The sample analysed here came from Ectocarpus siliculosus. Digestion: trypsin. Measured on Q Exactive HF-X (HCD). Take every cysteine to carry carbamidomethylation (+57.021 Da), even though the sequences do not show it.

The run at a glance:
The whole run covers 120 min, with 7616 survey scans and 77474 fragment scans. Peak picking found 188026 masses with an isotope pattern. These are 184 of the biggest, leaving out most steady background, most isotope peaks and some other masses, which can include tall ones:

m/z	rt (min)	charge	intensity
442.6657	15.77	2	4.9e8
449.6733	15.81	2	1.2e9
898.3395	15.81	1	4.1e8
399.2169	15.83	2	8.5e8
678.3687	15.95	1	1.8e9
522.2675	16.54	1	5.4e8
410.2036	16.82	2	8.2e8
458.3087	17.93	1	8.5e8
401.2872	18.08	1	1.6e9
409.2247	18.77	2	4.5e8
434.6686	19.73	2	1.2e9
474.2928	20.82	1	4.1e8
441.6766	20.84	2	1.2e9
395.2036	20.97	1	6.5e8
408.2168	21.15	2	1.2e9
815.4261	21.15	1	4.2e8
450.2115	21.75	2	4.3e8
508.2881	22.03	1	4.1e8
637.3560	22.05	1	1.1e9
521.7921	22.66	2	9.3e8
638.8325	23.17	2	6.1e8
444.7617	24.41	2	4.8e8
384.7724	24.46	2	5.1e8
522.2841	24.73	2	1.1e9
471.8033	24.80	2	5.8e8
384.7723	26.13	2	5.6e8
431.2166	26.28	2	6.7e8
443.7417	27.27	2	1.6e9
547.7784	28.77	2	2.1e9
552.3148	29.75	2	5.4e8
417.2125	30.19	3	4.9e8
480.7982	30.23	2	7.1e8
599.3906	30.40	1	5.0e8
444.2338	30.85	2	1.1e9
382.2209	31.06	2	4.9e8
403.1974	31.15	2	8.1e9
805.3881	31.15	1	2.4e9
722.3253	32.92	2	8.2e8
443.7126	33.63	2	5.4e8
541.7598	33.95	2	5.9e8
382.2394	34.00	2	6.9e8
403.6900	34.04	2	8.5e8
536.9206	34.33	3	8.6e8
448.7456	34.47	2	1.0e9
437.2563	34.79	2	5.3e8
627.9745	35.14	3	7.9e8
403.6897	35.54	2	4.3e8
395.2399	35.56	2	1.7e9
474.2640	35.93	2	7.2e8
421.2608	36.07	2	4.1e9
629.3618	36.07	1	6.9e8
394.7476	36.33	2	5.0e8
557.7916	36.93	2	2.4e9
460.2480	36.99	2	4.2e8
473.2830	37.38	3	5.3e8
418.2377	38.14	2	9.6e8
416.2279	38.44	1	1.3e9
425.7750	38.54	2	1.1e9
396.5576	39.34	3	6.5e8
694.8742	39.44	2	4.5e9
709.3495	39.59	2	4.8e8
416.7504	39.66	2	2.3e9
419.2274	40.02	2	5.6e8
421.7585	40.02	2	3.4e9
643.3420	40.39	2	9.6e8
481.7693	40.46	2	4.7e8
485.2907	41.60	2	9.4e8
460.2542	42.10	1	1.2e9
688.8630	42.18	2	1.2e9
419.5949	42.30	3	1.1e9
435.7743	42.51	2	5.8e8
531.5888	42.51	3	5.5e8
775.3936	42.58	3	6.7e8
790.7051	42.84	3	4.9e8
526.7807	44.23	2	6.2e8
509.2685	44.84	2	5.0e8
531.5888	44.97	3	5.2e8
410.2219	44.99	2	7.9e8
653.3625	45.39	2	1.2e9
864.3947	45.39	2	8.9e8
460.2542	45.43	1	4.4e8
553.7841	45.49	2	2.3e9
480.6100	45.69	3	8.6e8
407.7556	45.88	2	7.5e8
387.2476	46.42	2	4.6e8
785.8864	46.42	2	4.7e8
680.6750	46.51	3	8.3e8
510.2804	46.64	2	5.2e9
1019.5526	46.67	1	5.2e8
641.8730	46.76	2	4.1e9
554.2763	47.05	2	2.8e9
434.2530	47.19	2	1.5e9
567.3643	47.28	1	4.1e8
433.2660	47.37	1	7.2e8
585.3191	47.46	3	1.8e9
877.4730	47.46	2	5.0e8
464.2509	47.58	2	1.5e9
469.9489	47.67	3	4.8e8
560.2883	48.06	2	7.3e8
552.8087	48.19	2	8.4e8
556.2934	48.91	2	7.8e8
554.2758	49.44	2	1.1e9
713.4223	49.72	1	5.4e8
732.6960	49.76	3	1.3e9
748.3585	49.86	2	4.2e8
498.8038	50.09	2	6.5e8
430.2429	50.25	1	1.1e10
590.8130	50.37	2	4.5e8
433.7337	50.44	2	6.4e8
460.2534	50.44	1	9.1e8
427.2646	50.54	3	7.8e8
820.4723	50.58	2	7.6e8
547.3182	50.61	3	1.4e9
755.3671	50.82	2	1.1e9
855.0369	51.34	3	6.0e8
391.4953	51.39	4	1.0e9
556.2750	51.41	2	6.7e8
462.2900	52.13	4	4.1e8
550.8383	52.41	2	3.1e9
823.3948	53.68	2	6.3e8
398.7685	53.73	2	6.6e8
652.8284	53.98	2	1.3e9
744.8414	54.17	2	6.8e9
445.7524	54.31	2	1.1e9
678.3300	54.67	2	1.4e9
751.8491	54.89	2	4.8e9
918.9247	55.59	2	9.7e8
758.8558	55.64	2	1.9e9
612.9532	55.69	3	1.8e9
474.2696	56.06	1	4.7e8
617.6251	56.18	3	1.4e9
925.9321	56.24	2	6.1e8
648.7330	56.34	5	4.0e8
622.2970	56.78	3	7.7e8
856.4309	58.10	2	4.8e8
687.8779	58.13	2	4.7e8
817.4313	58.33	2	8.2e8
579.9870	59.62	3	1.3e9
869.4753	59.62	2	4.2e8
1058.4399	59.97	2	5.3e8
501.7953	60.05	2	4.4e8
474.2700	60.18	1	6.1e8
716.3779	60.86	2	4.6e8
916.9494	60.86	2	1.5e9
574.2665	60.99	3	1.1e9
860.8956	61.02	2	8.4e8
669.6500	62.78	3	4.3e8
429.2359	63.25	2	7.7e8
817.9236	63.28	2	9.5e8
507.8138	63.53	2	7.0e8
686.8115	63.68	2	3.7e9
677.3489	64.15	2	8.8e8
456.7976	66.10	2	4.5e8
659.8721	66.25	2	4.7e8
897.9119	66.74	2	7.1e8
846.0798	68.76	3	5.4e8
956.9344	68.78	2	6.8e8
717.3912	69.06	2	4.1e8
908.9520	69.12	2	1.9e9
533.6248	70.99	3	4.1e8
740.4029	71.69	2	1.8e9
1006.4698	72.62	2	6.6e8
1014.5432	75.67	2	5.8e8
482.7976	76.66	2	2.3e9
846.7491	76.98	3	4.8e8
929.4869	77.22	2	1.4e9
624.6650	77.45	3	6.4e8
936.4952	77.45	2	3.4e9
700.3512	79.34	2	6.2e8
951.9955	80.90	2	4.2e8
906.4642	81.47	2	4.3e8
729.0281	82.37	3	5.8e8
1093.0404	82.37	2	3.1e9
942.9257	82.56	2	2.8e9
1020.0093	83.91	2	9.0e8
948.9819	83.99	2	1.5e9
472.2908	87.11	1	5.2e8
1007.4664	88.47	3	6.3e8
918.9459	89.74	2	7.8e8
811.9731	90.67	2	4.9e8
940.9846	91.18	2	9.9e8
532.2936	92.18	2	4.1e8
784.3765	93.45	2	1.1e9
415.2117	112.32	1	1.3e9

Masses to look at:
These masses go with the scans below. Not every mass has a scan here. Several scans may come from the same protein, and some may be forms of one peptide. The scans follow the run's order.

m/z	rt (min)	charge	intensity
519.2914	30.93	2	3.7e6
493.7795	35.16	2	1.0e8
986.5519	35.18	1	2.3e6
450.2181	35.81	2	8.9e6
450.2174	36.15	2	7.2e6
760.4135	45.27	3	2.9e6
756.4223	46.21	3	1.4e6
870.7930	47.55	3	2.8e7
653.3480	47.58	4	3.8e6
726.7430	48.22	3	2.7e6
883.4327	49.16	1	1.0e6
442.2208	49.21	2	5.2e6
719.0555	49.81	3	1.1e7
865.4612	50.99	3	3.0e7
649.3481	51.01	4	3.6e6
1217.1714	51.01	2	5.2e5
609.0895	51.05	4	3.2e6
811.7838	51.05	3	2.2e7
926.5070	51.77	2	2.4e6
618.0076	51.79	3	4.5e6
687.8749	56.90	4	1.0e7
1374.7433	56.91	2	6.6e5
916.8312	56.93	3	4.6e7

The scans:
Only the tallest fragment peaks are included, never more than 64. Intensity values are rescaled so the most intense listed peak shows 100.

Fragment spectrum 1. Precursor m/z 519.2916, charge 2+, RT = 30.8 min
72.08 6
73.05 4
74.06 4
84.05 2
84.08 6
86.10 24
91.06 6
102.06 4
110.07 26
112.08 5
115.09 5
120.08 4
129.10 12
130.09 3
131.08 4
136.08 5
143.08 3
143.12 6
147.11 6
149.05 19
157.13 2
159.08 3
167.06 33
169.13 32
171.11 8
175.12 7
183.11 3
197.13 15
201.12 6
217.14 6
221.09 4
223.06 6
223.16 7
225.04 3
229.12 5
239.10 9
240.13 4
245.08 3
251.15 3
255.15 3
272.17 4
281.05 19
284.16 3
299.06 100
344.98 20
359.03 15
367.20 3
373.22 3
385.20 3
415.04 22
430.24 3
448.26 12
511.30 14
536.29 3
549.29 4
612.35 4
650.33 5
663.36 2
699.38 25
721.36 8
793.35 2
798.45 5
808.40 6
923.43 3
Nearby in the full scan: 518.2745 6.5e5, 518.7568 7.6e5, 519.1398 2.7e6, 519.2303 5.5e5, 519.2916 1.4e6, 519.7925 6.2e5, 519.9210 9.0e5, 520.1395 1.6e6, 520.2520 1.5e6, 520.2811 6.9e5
ID: AAPVSTPAAPR
Chance of being right: 0.99
Interpreted peaks: V immonium at 72.08, T immonium at 74.06, a2 at 115.09, b2 at 143.08, y1 at 175.12, b3 at 240.13, y2-NH3 at 255.15, y2 at 272.17, y9(2+) at 448.26, y5 at 511.30, y6 at 612.35, y7 at 699.38, y8 at 798.45

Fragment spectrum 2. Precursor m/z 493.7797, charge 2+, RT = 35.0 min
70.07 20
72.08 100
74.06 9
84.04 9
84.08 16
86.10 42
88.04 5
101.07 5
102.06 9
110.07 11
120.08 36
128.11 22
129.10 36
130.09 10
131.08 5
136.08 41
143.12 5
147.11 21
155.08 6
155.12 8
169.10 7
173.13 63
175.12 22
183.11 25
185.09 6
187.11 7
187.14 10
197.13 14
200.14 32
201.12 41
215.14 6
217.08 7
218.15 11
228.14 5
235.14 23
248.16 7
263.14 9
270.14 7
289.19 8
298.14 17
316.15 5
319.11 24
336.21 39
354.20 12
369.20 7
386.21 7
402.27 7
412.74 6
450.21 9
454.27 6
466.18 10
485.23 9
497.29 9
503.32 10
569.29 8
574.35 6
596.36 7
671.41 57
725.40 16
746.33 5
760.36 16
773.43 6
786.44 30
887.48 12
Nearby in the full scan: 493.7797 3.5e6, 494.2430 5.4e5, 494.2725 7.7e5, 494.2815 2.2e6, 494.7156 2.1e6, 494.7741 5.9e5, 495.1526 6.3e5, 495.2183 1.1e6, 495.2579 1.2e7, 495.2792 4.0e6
ID: VTDPATLAAK
Chance of being right: 0.99
Interpreted peaks: P immonium at 70.07, V immonium at 72.08, T immonium at 74.06, K-NH3 immonium at 84.08, L/I immonium at 86.10, D immonium at 88.04, y1-H2O at 129.10, y1-NH3 at 130.09, y1 at 147.11, int PA at 169.10, a2 at 173.13, b2-H2O at 183.11, int TL-CO at 187.14, int TL-H2O at 197.13, y2-H2O at 200.14, b2 at 201.12, int TL at 215.14, int TD at 217.08, y2 at 218.15, int PAT at 270.14, y3 at 289.19, b3-H2O at 298.14, b3 at 316.15, y7(2+) at 336.21, y4 at 402.27, int PATLA at 454.27, y5 at 503.32, y6 at 574.35, y7 at 671.41, y8 at 786.44, y9 at 887.48

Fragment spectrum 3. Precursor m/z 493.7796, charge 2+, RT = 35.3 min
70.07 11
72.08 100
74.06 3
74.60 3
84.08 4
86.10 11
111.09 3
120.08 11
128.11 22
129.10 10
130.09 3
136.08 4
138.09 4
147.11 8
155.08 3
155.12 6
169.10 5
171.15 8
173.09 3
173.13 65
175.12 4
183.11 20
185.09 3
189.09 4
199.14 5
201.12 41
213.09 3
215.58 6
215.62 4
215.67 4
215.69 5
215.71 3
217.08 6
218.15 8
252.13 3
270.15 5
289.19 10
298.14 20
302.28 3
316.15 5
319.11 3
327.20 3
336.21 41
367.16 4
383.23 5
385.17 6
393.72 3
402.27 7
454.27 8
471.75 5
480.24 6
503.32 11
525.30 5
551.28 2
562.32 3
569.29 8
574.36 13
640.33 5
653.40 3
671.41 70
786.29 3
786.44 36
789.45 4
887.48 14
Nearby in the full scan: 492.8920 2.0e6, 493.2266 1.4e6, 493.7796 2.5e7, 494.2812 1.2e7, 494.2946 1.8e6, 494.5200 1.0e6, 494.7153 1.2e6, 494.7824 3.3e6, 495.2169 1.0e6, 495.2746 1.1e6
The same precursor as scan 2 and at about the same time. The peaks in common include that scan's y3, y4, y5, y6, y7, y7(2+), y8 and y9.
ID: VTDPATLAAK
Chance of being right: 0.99
Interpreted peaks: P immonium at 70.07, V immonium at 72.08, T immonium at 74.06, K-NH3 immonium at 84.08, L/I immonium at 86.10, y1-H2O at 129.10, y1-NH3 at 130.09, y1 at 147.11, int AT-H2O at 155.08, int PA at 169.10, int AT at 173.09, a2 at 173.13, b2-H2O at 183.11, int DP-CO at 185.09, int TD-CO at 189.09, b2 at 201.12, int DP at 213.09, int TD at 217.08, y2 at 218.15, int PAT-H2O at 252.13, int PAT at 270.15, y3 at 289.19, b3-H2O at 298.14, b3 at 316.15, y7-H2O(2+) at 327.20, y7(2+) at 336.21, int PATL at 383.23, int TDPA at 385.17, y8(2+) at 393.72, y4 at 402.27, int PATLA at 454.27, y5 at 503.32, int PATLAA at 525.30, y6 at 574.36, y7-H2O at 653.40, y7 at 671.41, y8 at 786.44, y9 at 887.48

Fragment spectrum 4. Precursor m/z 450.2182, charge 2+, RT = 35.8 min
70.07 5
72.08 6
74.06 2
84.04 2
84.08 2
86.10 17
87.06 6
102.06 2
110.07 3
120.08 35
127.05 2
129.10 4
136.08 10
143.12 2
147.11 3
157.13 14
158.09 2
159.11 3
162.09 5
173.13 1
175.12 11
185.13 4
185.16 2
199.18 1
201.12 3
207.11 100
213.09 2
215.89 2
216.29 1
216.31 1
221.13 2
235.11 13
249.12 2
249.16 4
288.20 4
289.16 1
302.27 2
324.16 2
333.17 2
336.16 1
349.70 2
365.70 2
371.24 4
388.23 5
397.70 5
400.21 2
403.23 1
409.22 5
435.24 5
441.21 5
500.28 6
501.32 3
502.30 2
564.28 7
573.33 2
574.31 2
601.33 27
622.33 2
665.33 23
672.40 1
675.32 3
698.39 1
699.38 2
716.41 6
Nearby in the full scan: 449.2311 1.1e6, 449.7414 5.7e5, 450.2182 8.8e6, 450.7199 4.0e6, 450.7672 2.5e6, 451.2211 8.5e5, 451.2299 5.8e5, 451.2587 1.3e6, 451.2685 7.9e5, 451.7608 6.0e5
ID: SFTEM(+15.99)LR
Chance of being right: 0.98
Interpreted peaks: T immonium at 74.06, E-H2O immonium at 84.04, L/I immonium at 86.10, E immonium at 102.06, F immonium at 120.08, y1-NH3 at 158.09, y1 at 175.12, a2 at 207.11, int FT-CO at 221.13, b2 at 235.11, int FT at 249.12, y2 at 288.20, y5-H2O(2+) at 324.16, y5(2+) at 333.17, b3 at 336.16, y3-CH4SO at 371.24, y6-H2O(2+) at 397.70, y3 at 435.24, precursor-H2O(2+) at 441.21, y4-CH4SO at 500.28, y4 at 564.28, y5-CH4SO at 601.33, y5 at 665.33

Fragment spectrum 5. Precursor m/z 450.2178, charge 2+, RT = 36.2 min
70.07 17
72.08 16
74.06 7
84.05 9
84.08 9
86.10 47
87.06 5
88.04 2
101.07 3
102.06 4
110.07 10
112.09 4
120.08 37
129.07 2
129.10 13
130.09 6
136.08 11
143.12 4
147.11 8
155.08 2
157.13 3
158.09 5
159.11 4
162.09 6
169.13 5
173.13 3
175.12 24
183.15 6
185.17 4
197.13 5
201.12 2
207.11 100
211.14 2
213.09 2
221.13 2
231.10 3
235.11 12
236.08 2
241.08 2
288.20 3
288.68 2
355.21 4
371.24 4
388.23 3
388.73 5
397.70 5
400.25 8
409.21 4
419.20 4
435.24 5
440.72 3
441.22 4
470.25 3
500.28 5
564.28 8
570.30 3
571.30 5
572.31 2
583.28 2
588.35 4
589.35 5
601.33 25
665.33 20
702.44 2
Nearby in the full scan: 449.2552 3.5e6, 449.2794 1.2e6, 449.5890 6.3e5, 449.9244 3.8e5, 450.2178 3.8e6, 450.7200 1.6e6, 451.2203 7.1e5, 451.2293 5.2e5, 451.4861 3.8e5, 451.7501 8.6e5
Same precursor as scan 4 and at about the same time. The peaks in common include that scan's b2, y1, y2, y3, y4 and y5.
ID: SFTEM(+15.99)LR
Chance of being right: 0.99
Interpreted peaks: T immonium at 74.06, E-H2O immonium at 84.05, L/I immonium at 86.10, E immonium at 102.06, R-NH3 immonium at 112.09, F immonium at 120.08, y1-NH3 at 158.09, y1 at 175.12, a2 at 207.11, int TE-H2O at 213.09, int TE at 231.10, b2 at 235.11, y2 at 288.20, y3-CH4SO at 371.24, y6-H2O(2+) at 397.70, y3 at 435.24, precursor-H2O(2+) at 441.22, y4-CH4SO at 500.28, y4 at 564.28, y5-CH4SO at 601.33, y5 at 665.33

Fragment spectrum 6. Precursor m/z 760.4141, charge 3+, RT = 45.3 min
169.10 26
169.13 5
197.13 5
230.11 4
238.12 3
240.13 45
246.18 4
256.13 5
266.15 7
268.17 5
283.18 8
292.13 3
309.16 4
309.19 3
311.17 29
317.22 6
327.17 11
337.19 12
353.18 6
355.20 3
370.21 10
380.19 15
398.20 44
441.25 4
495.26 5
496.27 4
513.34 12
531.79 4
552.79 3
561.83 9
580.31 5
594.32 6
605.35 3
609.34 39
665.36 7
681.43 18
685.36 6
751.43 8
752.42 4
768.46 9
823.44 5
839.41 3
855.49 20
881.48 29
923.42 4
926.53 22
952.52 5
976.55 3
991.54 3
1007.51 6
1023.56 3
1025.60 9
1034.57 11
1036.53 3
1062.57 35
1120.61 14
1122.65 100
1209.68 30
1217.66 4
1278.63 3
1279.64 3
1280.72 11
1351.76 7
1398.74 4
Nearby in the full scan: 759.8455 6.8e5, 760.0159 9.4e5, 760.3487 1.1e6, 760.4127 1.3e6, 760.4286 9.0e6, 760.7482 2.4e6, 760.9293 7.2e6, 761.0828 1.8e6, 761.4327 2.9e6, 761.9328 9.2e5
ID: PASVGRPSAPAAPPAAPVSSPAAPR
Chance of being right: 0.99
Interpreted peaks: b2 at 169.10, b3-H2O at 238.12, int APA at 240.13, b3 at 256.13, int APP at 266.15, int APV at 268.17, int APAA at 311.17, int SAPA at 327.17, b4-H2O at 337.19, int PSAP at 353.18, b4 at 355.20, y9(2+) at 441.25, int PSAPAA at 495.26, b11(2+) at 496.27, b12(2+) at 531.79, b13(2+) at 580.31, y13(2+) at 609.34, y7 at 685.36, b9 at 823.44, y9 at 881.48, y10 at 952.52, b11 at 991.54, y11 at 1023.56, a12 at 1034.57, b12 at 1062.57, y12 at 1120.61, y13 at 1217.66, b16 at 1398.74

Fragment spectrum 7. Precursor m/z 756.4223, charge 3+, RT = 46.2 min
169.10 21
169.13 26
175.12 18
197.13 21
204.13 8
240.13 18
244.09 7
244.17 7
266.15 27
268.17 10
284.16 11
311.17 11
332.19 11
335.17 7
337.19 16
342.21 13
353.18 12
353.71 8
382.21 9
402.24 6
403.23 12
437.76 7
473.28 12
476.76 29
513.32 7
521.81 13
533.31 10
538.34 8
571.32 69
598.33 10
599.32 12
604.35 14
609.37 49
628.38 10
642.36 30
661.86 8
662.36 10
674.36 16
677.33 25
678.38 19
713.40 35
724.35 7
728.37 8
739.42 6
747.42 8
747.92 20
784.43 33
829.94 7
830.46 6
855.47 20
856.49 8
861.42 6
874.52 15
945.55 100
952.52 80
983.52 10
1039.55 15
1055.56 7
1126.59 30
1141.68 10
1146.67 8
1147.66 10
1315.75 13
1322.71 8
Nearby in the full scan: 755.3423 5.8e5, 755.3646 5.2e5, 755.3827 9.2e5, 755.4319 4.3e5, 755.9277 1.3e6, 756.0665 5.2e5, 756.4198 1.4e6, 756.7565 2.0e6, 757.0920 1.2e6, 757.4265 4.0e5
ID: KAAAPVAPPAAPVSSPAAAAPAAGAGK
Chance of being right: 0.99
Interpreted peaks: int AP at 169.10, int PV-CO at 169.13, int PV at 197.13, y2 at 204.13, int AAP at 240.13, int APP at 266.15, int APV at 268.17, int PVS at 284.16, int AAAP at 311.17, y4 at 332.19, int APPA at 337.19, b4 at 342.21, b8(2+) at 353.71, int PAAAA at 382.21, b9(2+) at 402.24, y5 at 403.23, b10(2+) at 437.76, b11(2+) at 473.28, y12(2+) at 476.76, b12(2+) at 521.81, int PVAPPA at 533.31, b6 at 538.34, y7 at 571.32, b7 at 609.37, y8 at 642.36, y16(2+) at 661.86, y16(2+) isotope at 662.36, y9 at 713.40, y10 at 784.43, y20(2+) at 829.94, y11 at 855.47, b10 at 874.52, b11 at 945.55, y12 at 952.52, y13 at 1039.55, y14 at 1126.59, b13 at 1141.68, b15 at 1315.75, y16 at 1322.71

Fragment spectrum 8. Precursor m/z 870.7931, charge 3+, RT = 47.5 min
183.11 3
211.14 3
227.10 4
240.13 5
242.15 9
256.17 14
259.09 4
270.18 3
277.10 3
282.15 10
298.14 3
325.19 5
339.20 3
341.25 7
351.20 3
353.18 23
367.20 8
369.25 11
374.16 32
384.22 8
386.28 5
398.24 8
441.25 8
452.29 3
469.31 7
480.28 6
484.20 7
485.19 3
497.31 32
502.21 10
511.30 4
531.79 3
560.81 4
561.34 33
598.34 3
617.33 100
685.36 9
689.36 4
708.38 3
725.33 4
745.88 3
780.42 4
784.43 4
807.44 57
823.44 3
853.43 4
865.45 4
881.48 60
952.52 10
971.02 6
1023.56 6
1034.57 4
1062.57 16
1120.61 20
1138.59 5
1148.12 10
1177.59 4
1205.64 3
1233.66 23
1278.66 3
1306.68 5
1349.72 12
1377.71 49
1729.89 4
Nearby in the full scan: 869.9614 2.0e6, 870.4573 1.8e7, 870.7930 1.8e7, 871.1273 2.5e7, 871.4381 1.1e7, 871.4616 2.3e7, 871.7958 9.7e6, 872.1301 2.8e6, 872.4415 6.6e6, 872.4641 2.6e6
ID: VTDPASVGRPSAPAAP(+15.99)PAAPVSSPAAPR
Chance of being right: 0.40
Interpreted peaks: b2-H2O at 183.11, int APA at 240.13, int AP(+15.99)P at 282.15, b3-H2O at 298.14, int AAPV at 339.20, int PSAP at 353.18, y9(2+) at 441.25, y5 at 511.30, y12(2+) at 560.81, y13(2+) at 617.33, y7 at 685.36, b15(2+) at 689.36, b16(2+) at 745.88, y8 at 784.43, b19(2+) at 865.45, y9 at 881.48, y10 at 952.52, y21(2+) at 971.02, y11 at 1023.56, y12 at 1120.61, b12 at 1138.59, y25(2+) at 1148.12, y13 at 1233.66, b14 at 1306.68, a15 at 1349.72, b15 at 1377.71, b19 at 1729.89

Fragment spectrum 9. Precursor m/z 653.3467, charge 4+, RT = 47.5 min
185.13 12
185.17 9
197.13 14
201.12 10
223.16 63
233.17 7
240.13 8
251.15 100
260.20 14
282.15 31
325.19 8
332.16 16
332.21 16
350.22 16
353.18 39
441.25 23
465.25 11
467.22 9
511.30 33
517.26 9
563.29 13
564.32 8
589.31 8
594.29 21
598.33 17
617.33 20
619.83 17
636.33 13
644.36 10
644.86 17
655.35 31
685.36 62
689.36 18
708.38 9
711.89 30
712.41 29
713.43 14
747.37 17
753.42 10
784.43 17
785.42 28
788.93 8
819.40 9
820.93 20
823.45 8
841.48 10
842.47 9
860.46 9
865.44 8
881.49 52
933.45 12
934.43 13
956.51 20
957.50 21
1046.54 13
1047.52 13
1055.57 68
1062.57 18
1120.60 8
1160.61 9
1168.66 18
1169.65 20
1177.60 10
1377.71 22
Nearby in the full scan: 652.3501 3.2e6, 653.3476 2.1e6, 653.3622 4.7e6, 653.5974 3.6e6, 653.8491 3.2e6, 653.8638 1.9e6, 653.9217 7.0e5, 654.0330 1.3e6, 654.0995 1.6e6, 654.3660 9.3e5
ID: VTDPASVGRPSAPAAP(+15.99)PAAPVSSPAAPR
Chance of being right: 0.30
Competing matches: VTDPASVGRPSAPAAPP(+15.99)AAPVSSPAAPR 0.05
Interpreted peaks for the first candidate: b2 at 201.12, int APA at 240.13, int AP(+15.99)P at 282.15, int PSAP at 353.18, y9(2+) at 441.25, y5 at 511.30, y6 at 598.33, y13(2+) at 617.33, y7 at 685.36, b15(2+) at 689.36, y8 at 784.43, b18-H2O(2+) at 820.93, b19(2+) at 865.44, y9 at 881.49, y12 at 1120.60, b15 at 1377.71

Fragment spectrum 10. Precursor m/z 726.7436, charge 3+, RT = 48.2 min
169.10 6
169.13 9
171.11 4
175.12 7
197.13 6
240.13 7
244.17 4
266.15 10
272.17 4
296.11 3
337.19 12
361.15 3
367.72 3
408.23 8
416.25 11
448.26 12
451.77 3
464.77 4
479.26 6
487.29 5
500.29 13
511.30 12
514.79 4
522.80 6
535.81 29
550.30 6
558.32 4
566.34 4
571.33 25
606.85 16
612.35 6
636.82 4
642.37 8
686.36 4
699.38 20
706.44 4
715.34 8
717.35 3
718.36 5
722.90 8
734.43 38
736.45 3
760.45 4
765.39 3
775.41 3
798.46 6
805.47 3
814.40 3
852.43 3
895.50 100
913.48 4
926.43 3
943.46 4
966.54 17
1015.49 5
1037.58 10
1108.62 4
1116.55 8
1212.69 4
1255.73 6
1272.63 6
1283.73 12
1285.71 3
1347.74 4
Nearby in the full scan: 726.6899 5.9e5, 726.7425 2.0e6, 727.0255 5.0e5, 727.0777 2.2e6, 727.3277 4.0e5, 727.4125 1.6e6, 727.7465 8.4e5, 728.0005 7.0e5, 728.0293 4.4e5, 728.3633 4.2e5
Against scan 1, the neutral mass is about 1140.64 Da heavier. Recurring here: scan 1's y1, y2, y5, y6, y7, y8 and y9(2+). Shifted by that mass: scan 1's b2 to 1283.73 (b15 here).
ID: IGRPAAPAPPAAAAAPVSTPAAPR
Chance of being right: 0.99
Interpreted peaks: int PA at 169.10, int PV-CO at 169.13, b2 at 171.11, y1 at 175.12, int PV at 197.13, int PAA at 240.13, int PAP at 266.15, y2 at 272.17, int PAAP at 337.19, b8(2+) at 367.72, int PAAPA at 408.23, b9(2+) at 416.25, y9(2+) at 448.26, b10(2+) at 464.77, int PPAAAA at 479.26, b11(2+) at 500.29, y5 at 511.30, b12(2+) at 535.81, b6 at 566.34, b13(2+) at 571.33, b14(2+) at 606.85, y6 at 612.35, b15(2+) at 642.37, y7 at 699.38, y16(2+) at 722.90, b8 at 734.43, y8 at 798.46, y9 at 895.50, y10 at 966.54, y11 at 1037.58, y12 at 1108.62, b14 at 1212.69, a15 at 1255.73, b15 at 1283.73, y15 at 1347.74

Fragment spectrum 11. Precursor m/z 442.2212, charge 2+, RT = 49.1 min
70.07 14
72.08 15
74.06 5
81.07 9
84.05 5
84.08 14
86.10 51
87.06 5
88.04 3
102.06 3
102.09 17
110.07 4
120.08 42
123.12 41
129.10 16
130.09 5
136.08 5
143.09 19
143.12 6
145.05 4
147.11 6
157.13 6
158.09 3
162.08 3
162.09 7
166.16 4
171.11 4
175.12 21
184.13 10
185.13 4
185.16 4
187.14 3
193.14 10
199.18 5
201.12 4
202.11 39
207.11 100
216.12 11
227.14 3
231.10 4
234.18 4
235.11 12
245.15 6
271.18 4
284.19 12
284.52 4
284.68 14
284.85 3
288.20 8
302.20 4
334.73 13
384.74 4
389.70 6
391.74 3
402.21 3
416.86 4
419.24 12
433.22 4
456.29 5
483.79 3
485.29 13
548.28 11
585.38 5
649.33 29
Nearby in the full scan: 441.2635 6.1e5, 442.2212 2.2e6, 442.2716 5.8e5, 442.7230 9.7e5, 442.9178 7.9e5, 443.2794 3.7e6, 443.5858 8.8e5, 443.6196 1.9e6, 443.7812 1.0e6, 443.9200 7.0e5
Against scan 5, this peptide measures about 15.99 Da lighter. Shared peaks include that scan's b2, y1 and y2. Moved by the same mass: that scan's y3 to 419.24, y4 to 548.28, y5 to 649.33.
ID: SFTEMLR
Chance of being right: 0.95
Interpreted peaks: T immonium at 74.06, E-H2O immonium at 84.05, L/I immonium at 86.10, E immonium at 102.06, F immonium at 120.08, y1-NH3 at 158.09, y1 at 175.12, a2 at 207.11, b2 at 235.11, y2-NH3 at 271.18, y2 at 288.20, y6-H2O(2+) at 389.70, y3-NH3 at 402.21, y3 at 419.24, precursor-H2O(2+) at 433.22, y4 at 548.28, y5 at 649.33

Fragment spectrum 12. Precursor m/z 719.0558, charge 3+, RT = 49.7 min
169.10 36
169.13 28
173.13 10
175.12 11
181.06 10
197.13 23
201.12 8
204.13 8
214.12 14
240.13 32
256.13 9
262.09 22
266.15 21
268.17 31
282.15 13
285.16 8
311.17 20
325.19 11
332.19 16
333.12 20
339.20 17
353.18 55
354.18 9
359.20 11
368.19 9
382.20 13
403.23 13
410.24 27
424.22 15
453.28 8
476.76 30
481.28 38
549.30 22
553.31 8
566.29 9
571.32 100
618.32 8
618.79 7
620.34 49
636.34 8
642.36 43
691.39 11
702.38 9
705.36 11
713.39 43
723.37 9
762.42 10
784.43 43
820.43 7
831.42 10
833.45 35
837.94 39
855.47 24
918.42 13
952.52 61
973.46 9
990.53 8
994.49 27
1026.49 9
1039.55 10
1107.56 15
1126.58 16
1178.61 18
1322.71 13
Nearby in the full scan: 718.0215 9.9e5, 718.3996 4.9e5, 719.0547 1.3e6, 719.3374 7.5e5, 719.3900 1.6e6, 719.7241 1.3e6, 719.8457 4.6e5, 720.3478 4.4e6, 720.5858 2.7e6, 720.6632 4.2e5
ID: AAAPVAP(+15.99)PAAPVSSPAAAAPAAGAGK
Chance of being right: 0.35
Competing matches: AAAPVAPP(+15.99)AAPVSSPAAAAPAAGAGK 0.35
Interpreted peaks for the first candidate: int AP at 169.10, int PV-CO at 169.13, int PV at 197.13, y2 at 204.13, b3 at 214.12, int AAP at 240.13, int SPA at 256.13, int APV at 268.17, int AP(+15.99)P at 282.15, int AAAA at 285.16, b4 at 311.17, y4 at 332.19, int AAPV at 339.20, int AP(+15.99)PA at 353.18, int PAAGA at 368.19, y5 at 403.23, b5 at 410.24, a6 at 453.28, y12(2+) at 476.76, b6 at 481.28, int PVAP(+15.99)PA at 549.30, y7 at 571.32, y8 at 642.36, b8 at 691.39, y9 at 713.39, b9 at 762.42, y10 at 784.43, b10 at 833.45, y20(2+) at 837.94, y11 at 855.47, y12 at 952.52, y13 at 1039.55, y14 at 1126.58, y16 at 1322.71

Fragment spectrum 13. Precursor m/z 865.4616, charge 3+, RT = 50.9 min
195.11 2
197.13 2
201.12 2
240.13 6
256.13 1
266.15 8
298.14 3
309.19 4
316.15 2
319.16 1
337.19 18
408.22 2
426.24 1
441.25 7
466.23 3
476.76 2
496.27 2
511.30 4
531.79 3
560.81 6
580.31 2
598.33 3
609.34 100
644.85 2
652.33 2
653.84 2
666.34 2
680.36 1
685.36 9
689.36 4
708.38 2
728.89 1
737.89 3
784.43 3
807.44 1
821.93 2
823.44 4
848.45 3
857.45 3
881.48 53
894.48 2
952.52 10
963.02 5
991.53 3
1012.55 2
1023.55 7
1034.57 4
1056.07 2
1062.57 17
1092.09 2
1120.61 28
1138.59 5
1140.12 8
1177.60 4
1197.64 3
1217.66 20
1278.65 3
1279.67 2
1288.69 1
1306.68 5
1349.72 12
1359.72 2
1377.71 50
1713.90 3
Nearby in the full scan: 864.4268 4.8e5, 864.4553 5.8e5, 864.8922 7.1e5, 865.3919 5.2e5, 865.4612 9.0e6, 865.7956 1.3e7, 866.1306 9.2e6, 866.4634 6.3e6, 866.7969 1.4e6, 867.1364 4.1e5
Against scan 6, the neutral mass is about 315.14 Da heavier. Recurring here: scan 6's y7, y9, y9(2+), y10, y11, y12, y13 and y13(2+). Moved by the same mass, divided by the ion's charge: scan 6's b9 to 1138.59 (b12 here), b11 to 1306.68 (b14 here), b11(2+) to 653.84 (b14(2+) here), b12 to 1377.71 (b15 here), b12(2+) to 689.36 (b15(2+) here).
ID: VTDPASVGRPSAPAAPPAAPVSSPAAPR
Chance of being right: 0.99
Interpreted peaks: int PP at 195.11, int PV at 197.13, b2 at 201.12, int APA at 240.13, int PAS at 256.13, int APP at 266.15, b3-H2O at 298.14, b3 at 316.15, int PAAP at 337.19, y9(2+) at 441.25, b5-H2O at 466.23, y10(2+) at 476.76, y5 at 511.30, y12(2+) at 560.81, y6-H2O at 580.31, y6 at 598.33, y13(2+) at 609.34, y14(2+) at 644.85, b7-H2O at 652.33, b14(2+) at 653.84, y7 at 685.36, b15(2+) at 689.36, b16(2+) at 737.89, y8 at 784.43, b18(2+) at 821.93, b19-H2O(2+) at 848.45, b19(2+) at 857.45, y9 at 881.48, y10 at 952.52, y21(2+) at 963.02, y22(2+) at 1012.55, y11 at 1023.55, y23(2+) at 1056.07, y12 at 1120.61, b12 at 1138.59, y25(2+) at 1140.12, y26(2+) at 1197.64, y13 at 1217.66, y14 at 1288.69, b14 at 1306.68, a15 at 1349.72, y15 at 1359.72, b15 at 1377.71, b19 at 1713.90

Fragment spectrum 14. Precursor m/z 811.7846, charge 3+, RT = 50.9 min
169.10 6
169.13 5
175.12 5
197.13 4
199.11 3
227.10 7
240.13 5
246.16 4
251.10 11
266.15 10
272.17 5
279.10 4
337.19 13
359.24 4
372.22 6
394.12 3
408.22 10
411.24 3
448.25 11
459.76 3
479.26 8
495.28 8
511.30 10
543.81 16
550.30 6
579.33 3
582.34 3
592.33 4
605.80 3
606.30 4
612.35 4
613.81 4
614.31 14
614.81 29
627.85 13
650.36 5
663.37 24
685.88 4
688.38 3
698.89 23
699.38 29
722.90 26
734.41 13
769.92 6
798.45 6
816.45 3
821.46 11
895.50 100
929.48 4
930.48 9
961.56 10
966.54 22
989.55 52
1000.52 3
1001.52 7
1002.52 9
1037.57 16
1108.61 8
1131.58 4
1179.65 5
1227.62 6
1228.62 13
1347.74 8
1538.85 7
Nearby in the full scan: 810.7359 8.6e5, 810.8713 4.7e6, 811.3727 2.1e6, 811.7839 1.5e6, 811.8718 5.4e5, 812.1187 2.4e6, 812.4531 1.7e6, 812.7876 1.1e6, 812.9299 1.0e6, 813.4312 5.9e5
Against scan 10, the neutral mass is about 255.12 Da heavier. Recurring here: scan 10's y8, y9, y9(2+), y10, y11, y12, y15 and y16(2+). Shifted by that mass, divided by the ion's charge: scan 10's b6 to 821.46 (b9 here), b8 to 989.55 (b11 here), b8(2+) to 495.28 (b11(2+) here), b9(2+) to 543.81 (b12(2+) here), b10(2+) to 592.33 (b13(2+) here).
ID: PASIGRPAAPAPPAAAAAPVSTPAAPR
Chance of being right: 0.99
Interpreted peaks: b2 at 169.10, int PV-CO at 169.13, y1 at 175.12, int PV at 197.13, int TP at 199.11, int PAA at 240.13, int PAP at 266.15, y2 at 272.17, int PAAP at 337.19, b5-H2O at 408.22, b9(2+) at 411.24, y9(2+) at 448.25, b10(2+) at 459.76, int PPAAAA at 479.26, b11(2+) at 495.28, y5 at 511.30, b12(2+) at 543.81, b6 at 582.34, b13(2+) at 592.33, y6 at 612.35, b14(2+) at 627.85, b15(2+) at 663.37, b16(2+) at 698.89, y7 at 699.38, y16(2+) at 722.90, b17(2+) at 734.41, b18(2+) at 769.92, y8 at 798.45, b9 at 821.46, y9 at 895.50, a11 at 961.56, y10 at 966.54, b11 at 989.55, y11 at 1037.57, y12 at 1108.61, y13 at 1179.65, y15 at 1347.74, b18 at 1538.85

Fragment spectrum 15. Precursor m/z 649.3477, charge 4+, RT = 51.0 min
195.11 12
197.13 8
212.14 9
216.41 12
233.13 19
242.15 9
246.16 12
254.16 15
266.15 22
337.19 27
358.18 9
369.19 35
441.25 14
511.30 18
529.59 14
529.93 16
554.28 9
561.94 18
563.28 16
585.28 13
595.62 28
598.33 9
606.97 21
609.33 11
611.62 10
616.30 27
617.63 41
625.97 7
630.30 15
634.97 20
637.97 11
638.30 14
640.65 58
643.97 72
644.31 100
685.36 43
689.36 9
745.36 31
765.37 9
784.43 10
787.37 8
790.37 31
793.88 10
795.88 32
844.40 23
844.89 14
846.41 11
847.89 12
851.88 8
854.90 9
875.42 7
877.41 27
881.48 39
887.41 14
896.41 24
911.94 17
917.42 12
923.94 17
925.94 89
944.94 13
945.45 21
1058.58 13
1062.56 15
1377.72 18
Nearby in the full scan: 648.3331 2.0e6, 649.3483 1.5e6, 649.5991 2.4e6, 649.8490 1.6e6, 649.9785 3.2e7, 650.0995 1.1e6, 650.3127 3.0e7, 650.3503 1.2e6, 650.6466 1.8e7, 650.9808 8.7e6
Same neutral mass as scan 13, in a different charge state and at about the same time. Shared peaks include scan 13's b15(2+), y5, y6, y7, y8, y9, y9(2+) and y13(2+).
ID: VTDPASVGRPSAPAAPPAAPVSSPAAPR
Chance of being right: 0.60
Interpreted peaks: y2-H2O at 254.16, y9(2+) at 441.25, y5 at 511.30, y6 at 598.33, y13(2+) at 609.33, y7 at 685.36, b15(2+) at 689.36, y8 at 784.43, y9 at 881.48, b15 at 1377.72

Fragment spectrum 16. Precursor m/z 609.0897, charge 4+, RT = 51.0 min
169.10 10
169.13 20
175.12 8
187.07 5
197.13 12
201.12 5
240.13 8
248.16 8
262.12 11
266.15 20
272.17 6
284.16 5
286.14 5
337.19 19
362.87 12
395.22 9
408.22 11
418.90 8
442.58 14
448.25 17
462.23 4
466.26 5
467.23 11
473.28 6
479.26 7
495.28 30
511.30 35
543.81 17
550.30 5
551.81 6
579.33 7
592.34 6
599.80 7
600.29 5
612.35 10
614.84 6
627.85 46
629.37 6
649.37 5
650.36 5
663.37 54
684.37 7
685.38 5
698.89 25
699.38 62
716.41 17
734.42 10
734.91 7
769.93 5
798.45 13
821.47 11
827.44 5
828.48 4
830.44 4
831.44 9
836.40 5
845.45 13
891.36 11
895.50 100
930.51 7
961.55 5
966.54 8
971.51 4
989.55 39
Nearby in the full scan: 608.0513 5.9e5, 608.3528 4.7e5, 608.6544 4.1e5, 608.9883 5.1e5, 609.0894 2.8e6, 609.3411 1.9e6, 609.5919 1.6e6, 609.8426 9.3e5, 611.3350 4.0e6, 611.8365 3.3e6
Same neutral mass as scan 14, in a different charge state and at about the same time. Recurring here: scan 14's y2, y5, y6, y7, y8, y9, y9(2+) and y10.
ID: PASIGRPAAPAPPAAAAAPVSTPAAPR
Chance of being right: 0.99
Interpreted peaks: b2 at 169.10, int PV-CO at 169.13, y1 at 175.12, int PV at 197.13, int SI at 201.12, int PAA at 240.13, int PAP at 266.15, y2 at 272.17, int STP at 286.14, int PAAP at 337.19, b5-H2O at 408.22, y9(2+) at 448.25, int PPAAAA at 479.26, b11(2+) at 495.28, y5 at 511.30, b12(2+) at 543.81, b13(2+) at 592.34, y6 at 612.35, b14(2+) at 627.85, b15(2+) at 663.37, b16(2+) at 698.89, y7 at 699.38, b18(2+) at 769.93, y8 at 798.45, b9 at 821.47, y9 at 895.50, a11 at 961.55, y10 at 966.54, b11 at 989.55

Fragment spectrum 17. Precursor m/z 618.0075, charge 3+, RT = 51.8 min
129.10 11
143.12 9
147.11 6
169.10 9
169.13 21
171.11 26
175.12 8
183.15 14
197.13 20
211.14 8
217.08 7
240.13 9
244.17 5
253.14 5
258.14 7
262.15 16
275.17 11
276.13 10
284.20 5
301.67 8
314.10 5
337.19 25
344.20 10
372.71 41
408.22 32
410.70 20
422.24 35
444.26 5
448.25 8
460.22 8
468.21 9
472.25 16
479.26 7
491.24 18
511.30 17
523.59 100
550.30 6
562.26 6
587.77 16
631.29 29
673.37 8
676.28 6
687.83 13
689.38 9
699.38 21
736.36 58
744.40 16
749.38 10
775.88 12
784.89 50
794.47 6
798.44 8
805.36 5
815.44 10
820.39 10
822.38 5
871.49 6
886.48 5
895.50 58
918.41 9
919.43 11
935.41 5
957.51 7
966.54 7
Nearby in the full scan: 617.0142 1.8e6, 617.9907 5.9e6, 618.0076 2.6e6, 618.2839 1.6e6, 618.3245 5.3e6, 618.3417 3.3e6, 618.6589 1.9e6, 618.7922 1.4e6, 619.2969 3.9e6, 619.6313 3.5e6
Relative to scan 10, the neutral mass is about 326.21 Da lighter. Recurring here: that scan's y1, y5, y7, y8, y9, y9(2+) and y10. Moved by the same mass: scan 10's b6 to 240.13 (b3 here), b8 to 408.22 (b5 here), b14 to 886.48 (b11 here), b15 to 957.51 (b12 here).
ID: PAAPAPPAAAAAPVSTPAAPR
Chance of being right: 0.99
Interpreted peaks: b2 at 169.10, y1 at 175.12, b3 at 240.13, b4 at 337.19, b5 at 408.22, y9(2+) at 448.25, int PPAAAA at 479.26, y5 at 511.30, b8 at 673.37, y7 at 699.38, b9 at 744.40, y8 at 798.44, b10 at 815.44, b11 at 886.48, y9 at 895.50, b12 at 957.51, y10 at 966.54

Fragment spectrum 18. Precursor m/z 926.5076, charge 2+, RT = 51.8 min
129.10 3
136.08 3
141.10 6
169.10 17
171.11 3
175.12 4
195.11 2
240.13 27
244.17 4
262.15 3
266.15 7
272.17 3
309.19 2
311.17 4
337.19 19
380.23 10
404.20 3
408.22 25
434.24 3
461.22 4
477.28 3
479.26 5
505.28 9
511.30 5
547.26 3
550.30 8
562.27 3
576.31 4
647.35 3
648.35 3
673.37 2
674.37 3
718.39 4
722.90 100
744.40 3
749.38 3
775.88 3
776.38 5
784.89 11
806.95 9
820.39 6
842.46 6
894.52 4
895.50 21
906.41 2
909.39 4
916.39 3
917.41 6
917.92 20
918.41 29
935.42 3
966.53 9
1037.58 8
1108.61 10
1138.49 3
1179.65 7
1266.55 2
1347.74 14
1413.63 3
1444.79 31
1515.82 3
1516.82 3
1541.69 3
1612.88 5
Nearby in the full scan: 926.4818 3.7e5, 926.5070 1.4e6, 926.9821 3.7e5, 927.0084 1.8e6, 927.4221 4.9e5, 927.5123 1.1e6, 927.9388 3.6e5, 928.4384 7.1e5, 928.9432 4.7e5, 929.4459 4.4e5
Same neutral mass as scan 17, in a different charge state and at about the same time. Shared peaks include that scan's b4, b5, b8, b9, y1, y5, y9 and y10.
ID: PAAPAPPAAAAAPVSTPAAPR
Chance of being right: 0.99
Interpreted peaks: a2 at 141.10, b2 at 169.10, y1 at 175.12, int PP at 195.11, b3 at 240.13, int PAP at 266.15, y2 at 272.17, a4 at 309.19, int AAPA at 311.17, b4 at 337.19, a5 at 380.23, b5 at 408.22, int PAPPA at 434.24, a6 at 477.28, int PPAAAA at 479.26, b6 at 505.28, y5 at 511.30, b8 at 673.37, y15(2+) at 674.37, y16(2+) at 722.90, b9 at 744.40, y18(2+) at 806.95, y19(2+) at 842.46, y9 at 895.50, y10 at 966.53, y12 at 1108.61, y13 at 1179.65, y15 at 1347.74, y16 at 1444.79, y17 at 1515.82, y17 isotope at 1516.82, y18 at 1612.88

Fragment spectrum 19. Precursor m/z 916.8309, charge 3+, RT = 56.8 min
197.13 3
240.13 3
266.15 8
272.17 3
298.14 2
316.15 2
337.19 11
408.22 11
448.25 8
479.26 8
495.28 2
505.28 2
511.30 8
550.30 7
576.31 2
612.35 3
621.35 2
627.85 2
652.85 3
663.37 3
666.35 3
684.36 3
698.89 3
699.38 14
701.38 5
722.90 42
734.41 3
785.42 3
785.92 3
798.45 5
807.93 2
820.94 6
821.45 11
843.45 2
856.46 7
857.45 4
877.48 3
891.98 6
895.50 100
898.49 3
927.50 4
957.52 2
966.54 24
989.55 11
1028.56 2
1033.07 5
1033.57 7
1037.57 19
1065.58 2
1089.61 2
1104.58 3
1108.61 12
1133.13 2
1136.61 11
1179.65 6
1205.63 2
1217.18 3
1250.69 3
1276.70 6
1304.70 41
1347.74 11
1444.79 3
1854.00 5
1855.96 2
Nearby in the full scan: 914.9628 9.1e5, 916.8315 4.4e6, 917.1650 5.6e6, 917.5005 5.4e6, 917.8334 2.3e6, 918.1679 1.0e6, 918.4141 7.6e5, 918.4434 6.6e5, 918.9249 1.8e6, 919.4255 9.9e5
Relative to scan 14, the neutral mass is about 315.14 Da heavier. The peaks in common include scan 14's y9, y9(2+), y10, y11, y12, y13, y15 and y16(2+). Shifted by that mass, divided by the ion's charge: that scan's b9 to 1136.61 (b12 here), b11 to 1304.70 (b14 here), b11(2+) to 652.85 (b14(2+) here), b12(2+) to 701.38 (b15(2+) here), b14(2+) to 785.42 (b17(2+) here).
ID: VTDPASIGRPAAPAPPAAAAAPVSTPAAPR
Chance of being right: 0.99
Interpreted peaks: int PV at 197.13, int PAA at 240.13, int PAP at 266.15, y2 at 272.17, b3-H2O at 298.14, b3 at 316.15, int PAAP at 337.19, int PAAPA at 408.22, y9(2+) at 448.25, int PPAAAA at 479.26, int PAAPAP at 505.28, y5 at 511.30, y6 at 612.35, b14(2+) at 652.85, b7-H2O at 666.35, b7 at 684.36, y7 at 699.38, b15(2+) at 701.38, y16(2+) at 722.90, b17(2+) at 785.42, b17(2+) isotope at 785.92, y8 at 798.45, b18(2+) at 820.94, b18(2+) isotope at 821.45, b19(2+) at 856.46, b20(2+) at 891.98, y9 at 895.50, b21(2+) at 927.50, y10 at 966.54, y23(2+) at 1033.07, y23(2+) isotope at 1033.57, y11 at 1037.57, b11 at 1065.58, y24(2+) at 1089.61, y12 at 1108.61, y25(2+) at 1133.13, b12 at 1136.61, y13 at 1179.65, y27(2+) at 1217.18, y14 at 1250.69, a14 at 1276.70, b14 at 1304.70, y15 at 1347.74, y16 at 1444.79, b21 at 1854.00

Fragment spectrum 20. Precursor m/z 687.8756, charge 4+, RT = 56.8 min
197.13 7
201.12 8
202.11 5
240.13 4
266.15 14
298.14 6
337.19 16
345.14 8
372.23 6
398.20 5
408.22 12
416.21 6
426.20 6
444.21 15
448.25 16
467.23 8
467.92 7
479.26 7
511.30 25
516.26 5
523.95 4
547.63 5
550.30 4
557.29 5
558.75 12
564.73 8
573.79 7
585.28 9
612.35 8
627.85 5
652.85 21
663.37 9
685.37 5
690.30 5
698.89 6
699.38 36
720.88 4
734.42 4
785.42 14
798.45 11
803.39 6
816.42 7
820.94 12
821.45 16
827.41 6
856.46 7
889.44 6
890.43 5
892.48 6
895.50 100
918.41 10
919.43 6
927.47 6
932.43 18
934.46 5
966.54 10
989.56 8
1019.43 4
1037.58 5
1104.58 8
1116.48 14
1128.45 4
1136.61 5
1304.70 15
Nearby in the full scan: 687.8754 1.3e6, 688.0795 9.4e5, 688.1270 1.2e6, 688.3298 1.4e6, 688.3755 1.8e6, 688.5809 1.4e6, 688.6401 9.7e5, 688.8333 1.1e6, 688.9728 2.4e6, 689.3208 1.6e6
Same neutral mass as scan 19, at another charge and at about the same time. The peaks in common include that scan's y5, y6, y7, y8, y9, y9(2+), y10 and y11.
ID: VTDPASIGRPAAPAPPAAAAAPVSTPAAPR
Chance of being right: 0.90
Interpreted peaks: int PV at 197.13, b2 at 201.12, int PAA at 240.13, int PAP at 266.15, b3-H2O at 298.14, int PAAP at 337.19, int PAAPA at 408.22, y9(2+) at 448.25, int PPAAAA at 479.26, y5 at 511.30, y6 at 612.35, b14(2+) at 652.85, y7 at 699.38, b17(2+) at 785.42, y8 at 798.45, b18(2+) at 820.94, b18(2+) isotope at 821.45, b19(2+) at 856.46, y9 at 895.50, y10 at 966.54, y11 at 1037.58, b12 at 1136.61, b14 at 1304.70

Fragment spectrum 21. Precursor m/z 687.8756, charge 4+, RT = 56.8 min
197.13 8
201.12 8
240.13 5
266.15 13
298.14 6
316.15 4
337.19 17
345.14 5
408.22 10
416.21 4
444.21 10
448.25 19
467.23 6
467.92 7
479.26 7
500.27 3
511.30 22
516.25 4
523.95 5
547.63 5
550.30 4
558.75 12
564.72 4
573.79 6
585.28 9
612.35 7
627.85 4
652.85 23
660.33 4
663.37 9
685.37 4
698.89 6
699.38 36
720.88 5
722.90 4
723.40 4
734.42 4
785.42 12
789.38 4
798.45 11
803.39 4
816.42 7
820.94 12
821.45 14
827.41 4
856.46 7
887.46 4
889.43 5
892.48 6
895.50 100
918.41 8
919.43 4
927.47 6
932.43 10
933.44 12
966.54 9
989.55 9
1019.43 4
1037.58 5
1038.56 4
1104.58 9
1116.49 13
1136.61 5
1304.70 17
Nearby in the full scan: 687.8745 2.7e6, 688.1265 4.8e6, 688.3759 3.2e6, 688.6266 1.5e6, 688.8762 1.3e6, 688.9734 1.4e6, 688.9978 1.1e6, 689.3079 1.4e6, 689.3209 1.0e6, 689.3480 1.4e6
The same precursor as scan 20 and at about the same time. Shared peaks include scan 20's y5, y6, y7, y8, y9, y9(2+), y10 and y11.
ID: VTDPASIGRPAAPAPPAAAAAPVSTPAAPR
Chance of being right: 0.90
Interpreted peaks: int PV at 197.13, b2 at 201.12, int PAA at 240.13, int PAP at 266.15, b3-H2O at 298.14, b3 at 316.15, int PAAP at 337.19, int PAAPA at 408.22, y9(2+) at 448.25, int PPAAAA at 479.26, y5 at 511.30, y6 at 612.35, b14(2+) at 652.85, y7 at 699.38, y16(2+) at 722.90, y16(2+) isotope at 723.40, b17(2+) at 785.42, y8 at 798.45, b18(2+) at 820.94, b18(2+) isotope at 821.45, b19(2+) at 856.46, y9 at 895.50, y10 at 966.54, y11 at 1037.58, b12 at 1136.61, b14 at 1304.70

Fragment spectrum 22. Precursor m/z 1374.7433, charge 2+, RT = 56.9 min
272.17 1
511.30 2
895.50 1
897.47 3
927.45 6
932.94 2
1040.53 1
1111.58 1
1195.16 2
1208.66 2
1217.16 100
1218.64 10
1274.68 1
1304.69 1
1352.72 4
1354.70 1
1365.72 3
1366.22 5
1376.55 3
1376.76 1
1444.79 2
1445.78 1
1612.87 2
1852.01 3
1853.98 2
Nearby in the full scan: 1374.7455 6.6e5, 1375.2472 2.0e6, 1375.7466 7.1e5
The same neutral mass as scan 19, in a different charge state and at about the same time. The peaks in common include scan 19's b14, b21, y2, y5, y9, y16 and y27(2+).
ID: VTDPASIGRPAAPAPPAAAAAPVSTPAAPR
Chance of being right: 0.90
Interpreted peaks: y2 at 272.17, y5 at 511.30, y9 at 895.50, b9 at 897.47, y27-NH3(2+) at 1208.66, y27(2+) at 1217.16, y28(2+) at 1274.68, b14 at 1304.69, precursor-H2O(2+) at 1365.72, precursor-NH3(2+) at 1366.22, y16 at 1444.79, y18 at 1612.87, y21 at 1852.01, b21 at 1853.98

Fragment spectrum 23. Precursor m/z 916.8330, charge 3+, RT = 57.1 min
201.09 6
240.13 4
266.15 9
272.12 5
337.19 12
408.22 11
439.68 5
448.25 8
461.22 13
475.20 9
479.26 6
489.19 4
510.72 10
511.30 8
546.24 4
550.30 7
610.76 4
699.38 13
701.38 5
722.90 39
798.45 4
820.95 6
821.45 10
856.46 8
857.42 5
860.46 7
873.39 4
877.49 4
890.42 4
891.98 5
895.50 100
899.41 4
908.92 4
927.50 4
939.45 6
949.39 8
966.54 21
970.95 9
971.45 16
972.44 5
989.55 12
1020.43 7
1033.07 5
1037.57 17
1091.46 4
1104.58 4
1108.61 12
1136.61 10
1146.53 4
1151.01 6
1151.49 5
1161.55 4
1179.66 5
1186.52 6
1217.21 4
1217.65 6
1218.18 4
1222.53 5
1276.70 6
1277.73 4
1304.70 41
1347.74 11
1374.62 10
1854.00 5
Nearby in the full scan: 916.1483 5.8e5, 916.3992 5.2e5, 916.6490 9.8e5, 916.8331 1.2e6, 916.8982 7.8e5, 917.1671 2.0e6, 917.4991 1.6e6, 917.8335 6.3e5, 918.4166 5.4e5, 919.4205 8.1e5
The same neutral mass as scan 20, in a different charge state and at about the same time. Recurring here: that scan's b19(2+), y5, y7, y8, y9, y9(2+), y10 and y11.
ID: VTDPASIGRPAAPAPPAAAAAPVSTPAAPR
Chance of being right: 0.90
Interpreted peaks: int PAA at 240.13, int PAP at 266.15, int PAAP at 337.19, int PAAPA at 408.22, y9(2+) at 448.25, int PPAAAA at 479.26, y5 at 511.30, y7 at 699.38, b15(2+) at 701.38, y16(2+) at 722.90, y8 at 798.45, b18(2+) at 820.95, b18(2+) isotope at 821.45, b19(2+) at 856.46, y9-H2O at 877.49, b20(2+) at 891.98, y9 at 895.50, b21(2+) at 927.50, y10 at 966.54, y23(2+) at 1033.07, y11 at 1037.57, y12 at 1108.61, b12 at 1136.61, y13 at 1179.66, a14 at 1276.70, b14 at 1304.70, y15 at 1347.74, b21 at 1854.00

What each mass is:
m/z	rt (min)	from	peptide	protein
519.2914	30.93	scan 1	AAPVSTPAAPR	Uncharacterized protein (D7G2R0)
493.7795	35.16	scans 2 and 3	VTDPATLAAK	Uncharacterized protein (D7G2R0)
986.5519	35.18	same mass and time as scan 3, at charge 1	VTDPATLAAK	Uncharacterized protein (D7G2R0)
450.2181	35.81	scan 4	SFTEM(+15.99)LR	Uncharacterized protein (D7G2R0)
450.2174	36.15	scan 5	SFTEM(+15.99)LR	Uncharacterized protein (D7G2R0)
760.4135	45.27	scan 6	PASVGRPSAPAAPPAAPVSSPAAPR	Uncharacterized protein (D7G2R0)
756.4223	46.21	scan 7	KAAAPVAPPAAPVSSPAAAAPAAGAGK	Uncharacterized protein (D7G2R0)
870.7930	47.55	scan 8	VTDPASVGRPSAPAAP(+15.99)PAAPVSSPAAPR (only a guess)	Uncharacterized protein (D7G2R0), if the peptide is right
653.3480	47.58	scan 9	VTDPASVGRPSAPAAP(+15.99)PAAPVSSPAAPR (only a guess)	Uncharacterized protein (D7G2R0), if the peptide is right
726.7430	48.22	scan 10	IGRPAAPAPPAAAAAPVSTPAAPR	Uncharacterized protein (D7G2R0)
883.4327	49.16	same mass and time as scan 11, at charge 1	SFTEMLR	Uncharacterized protein (D7G2R0)
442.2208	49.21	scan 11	SFTEMLR	Uncharacterized protein (D7G2R0)
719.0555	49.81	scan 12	AAAPVAP(+15.99)PAAPVSSPAAAAPAAGAGK (only a guess)	Uncharacterized protein (D7G2R0), if the peptide is right
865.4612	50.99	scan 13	VTDPASVGRPSAPAAPPAAPVSSPAAPR	Uncharacterized protein (D7G2R0)
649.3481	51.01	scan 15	VTDPASVGRPSAPAAPPAAPVSSPAAPR (uncertain)	Uncharacterized protein (D7G2R0), if the peptide is right
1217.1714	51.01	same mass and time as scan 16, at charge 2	PASIGRPAAPAPPAAAAAPVSTPAAPR	Uncharacterized protein (D7G2R0)
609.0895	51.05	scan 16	PASIGRPAAPAPPAAAAAPVSTPAAPR	Uncharacterized protein (D7G2R0)
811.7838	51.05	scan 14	PASIGRPAAPAPPAAAAAPVSTPAAPR	Uncharacterized protein (D7G2R0)
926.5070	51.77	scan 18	PAAPAPPAAAAAPVSTPAAPR	Uncharacterized protein (D7G2R0)
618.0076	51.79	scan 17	PAAPAPPAAAAAPVSTPAAPR	Uncharacterized protein (D7G2R0)
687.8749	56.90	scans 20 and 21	VTDPASIGRPAAPAPPAAAAAPVSTPAAPR	Uncharacterized protein (D7G2R0)
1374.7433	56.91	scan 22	VTDPASIGRPAAPAPPAAAAAPVSTPAAPR	Uncharacterized protein (D7G2R0)
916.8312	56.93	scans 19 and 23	VTDPASIGRPAAPAPPAAAAAPVSTPAAPR	Uncharacterized protein (D7G2R0)

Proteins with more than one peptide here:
- Scans 1, 2, 3, 4, 5, 6, 7, 10, 11, 13, 14, 16, 17, 18, 19, 20, 21, 22 and 23: 10 peptides of Uncharacterized protein (Esi_0048_0111, D7G2R0). These scans cover residues 80-86 and 183-276 of its 414 residues. Scans 8, 9, 12 and 15 may belong here too.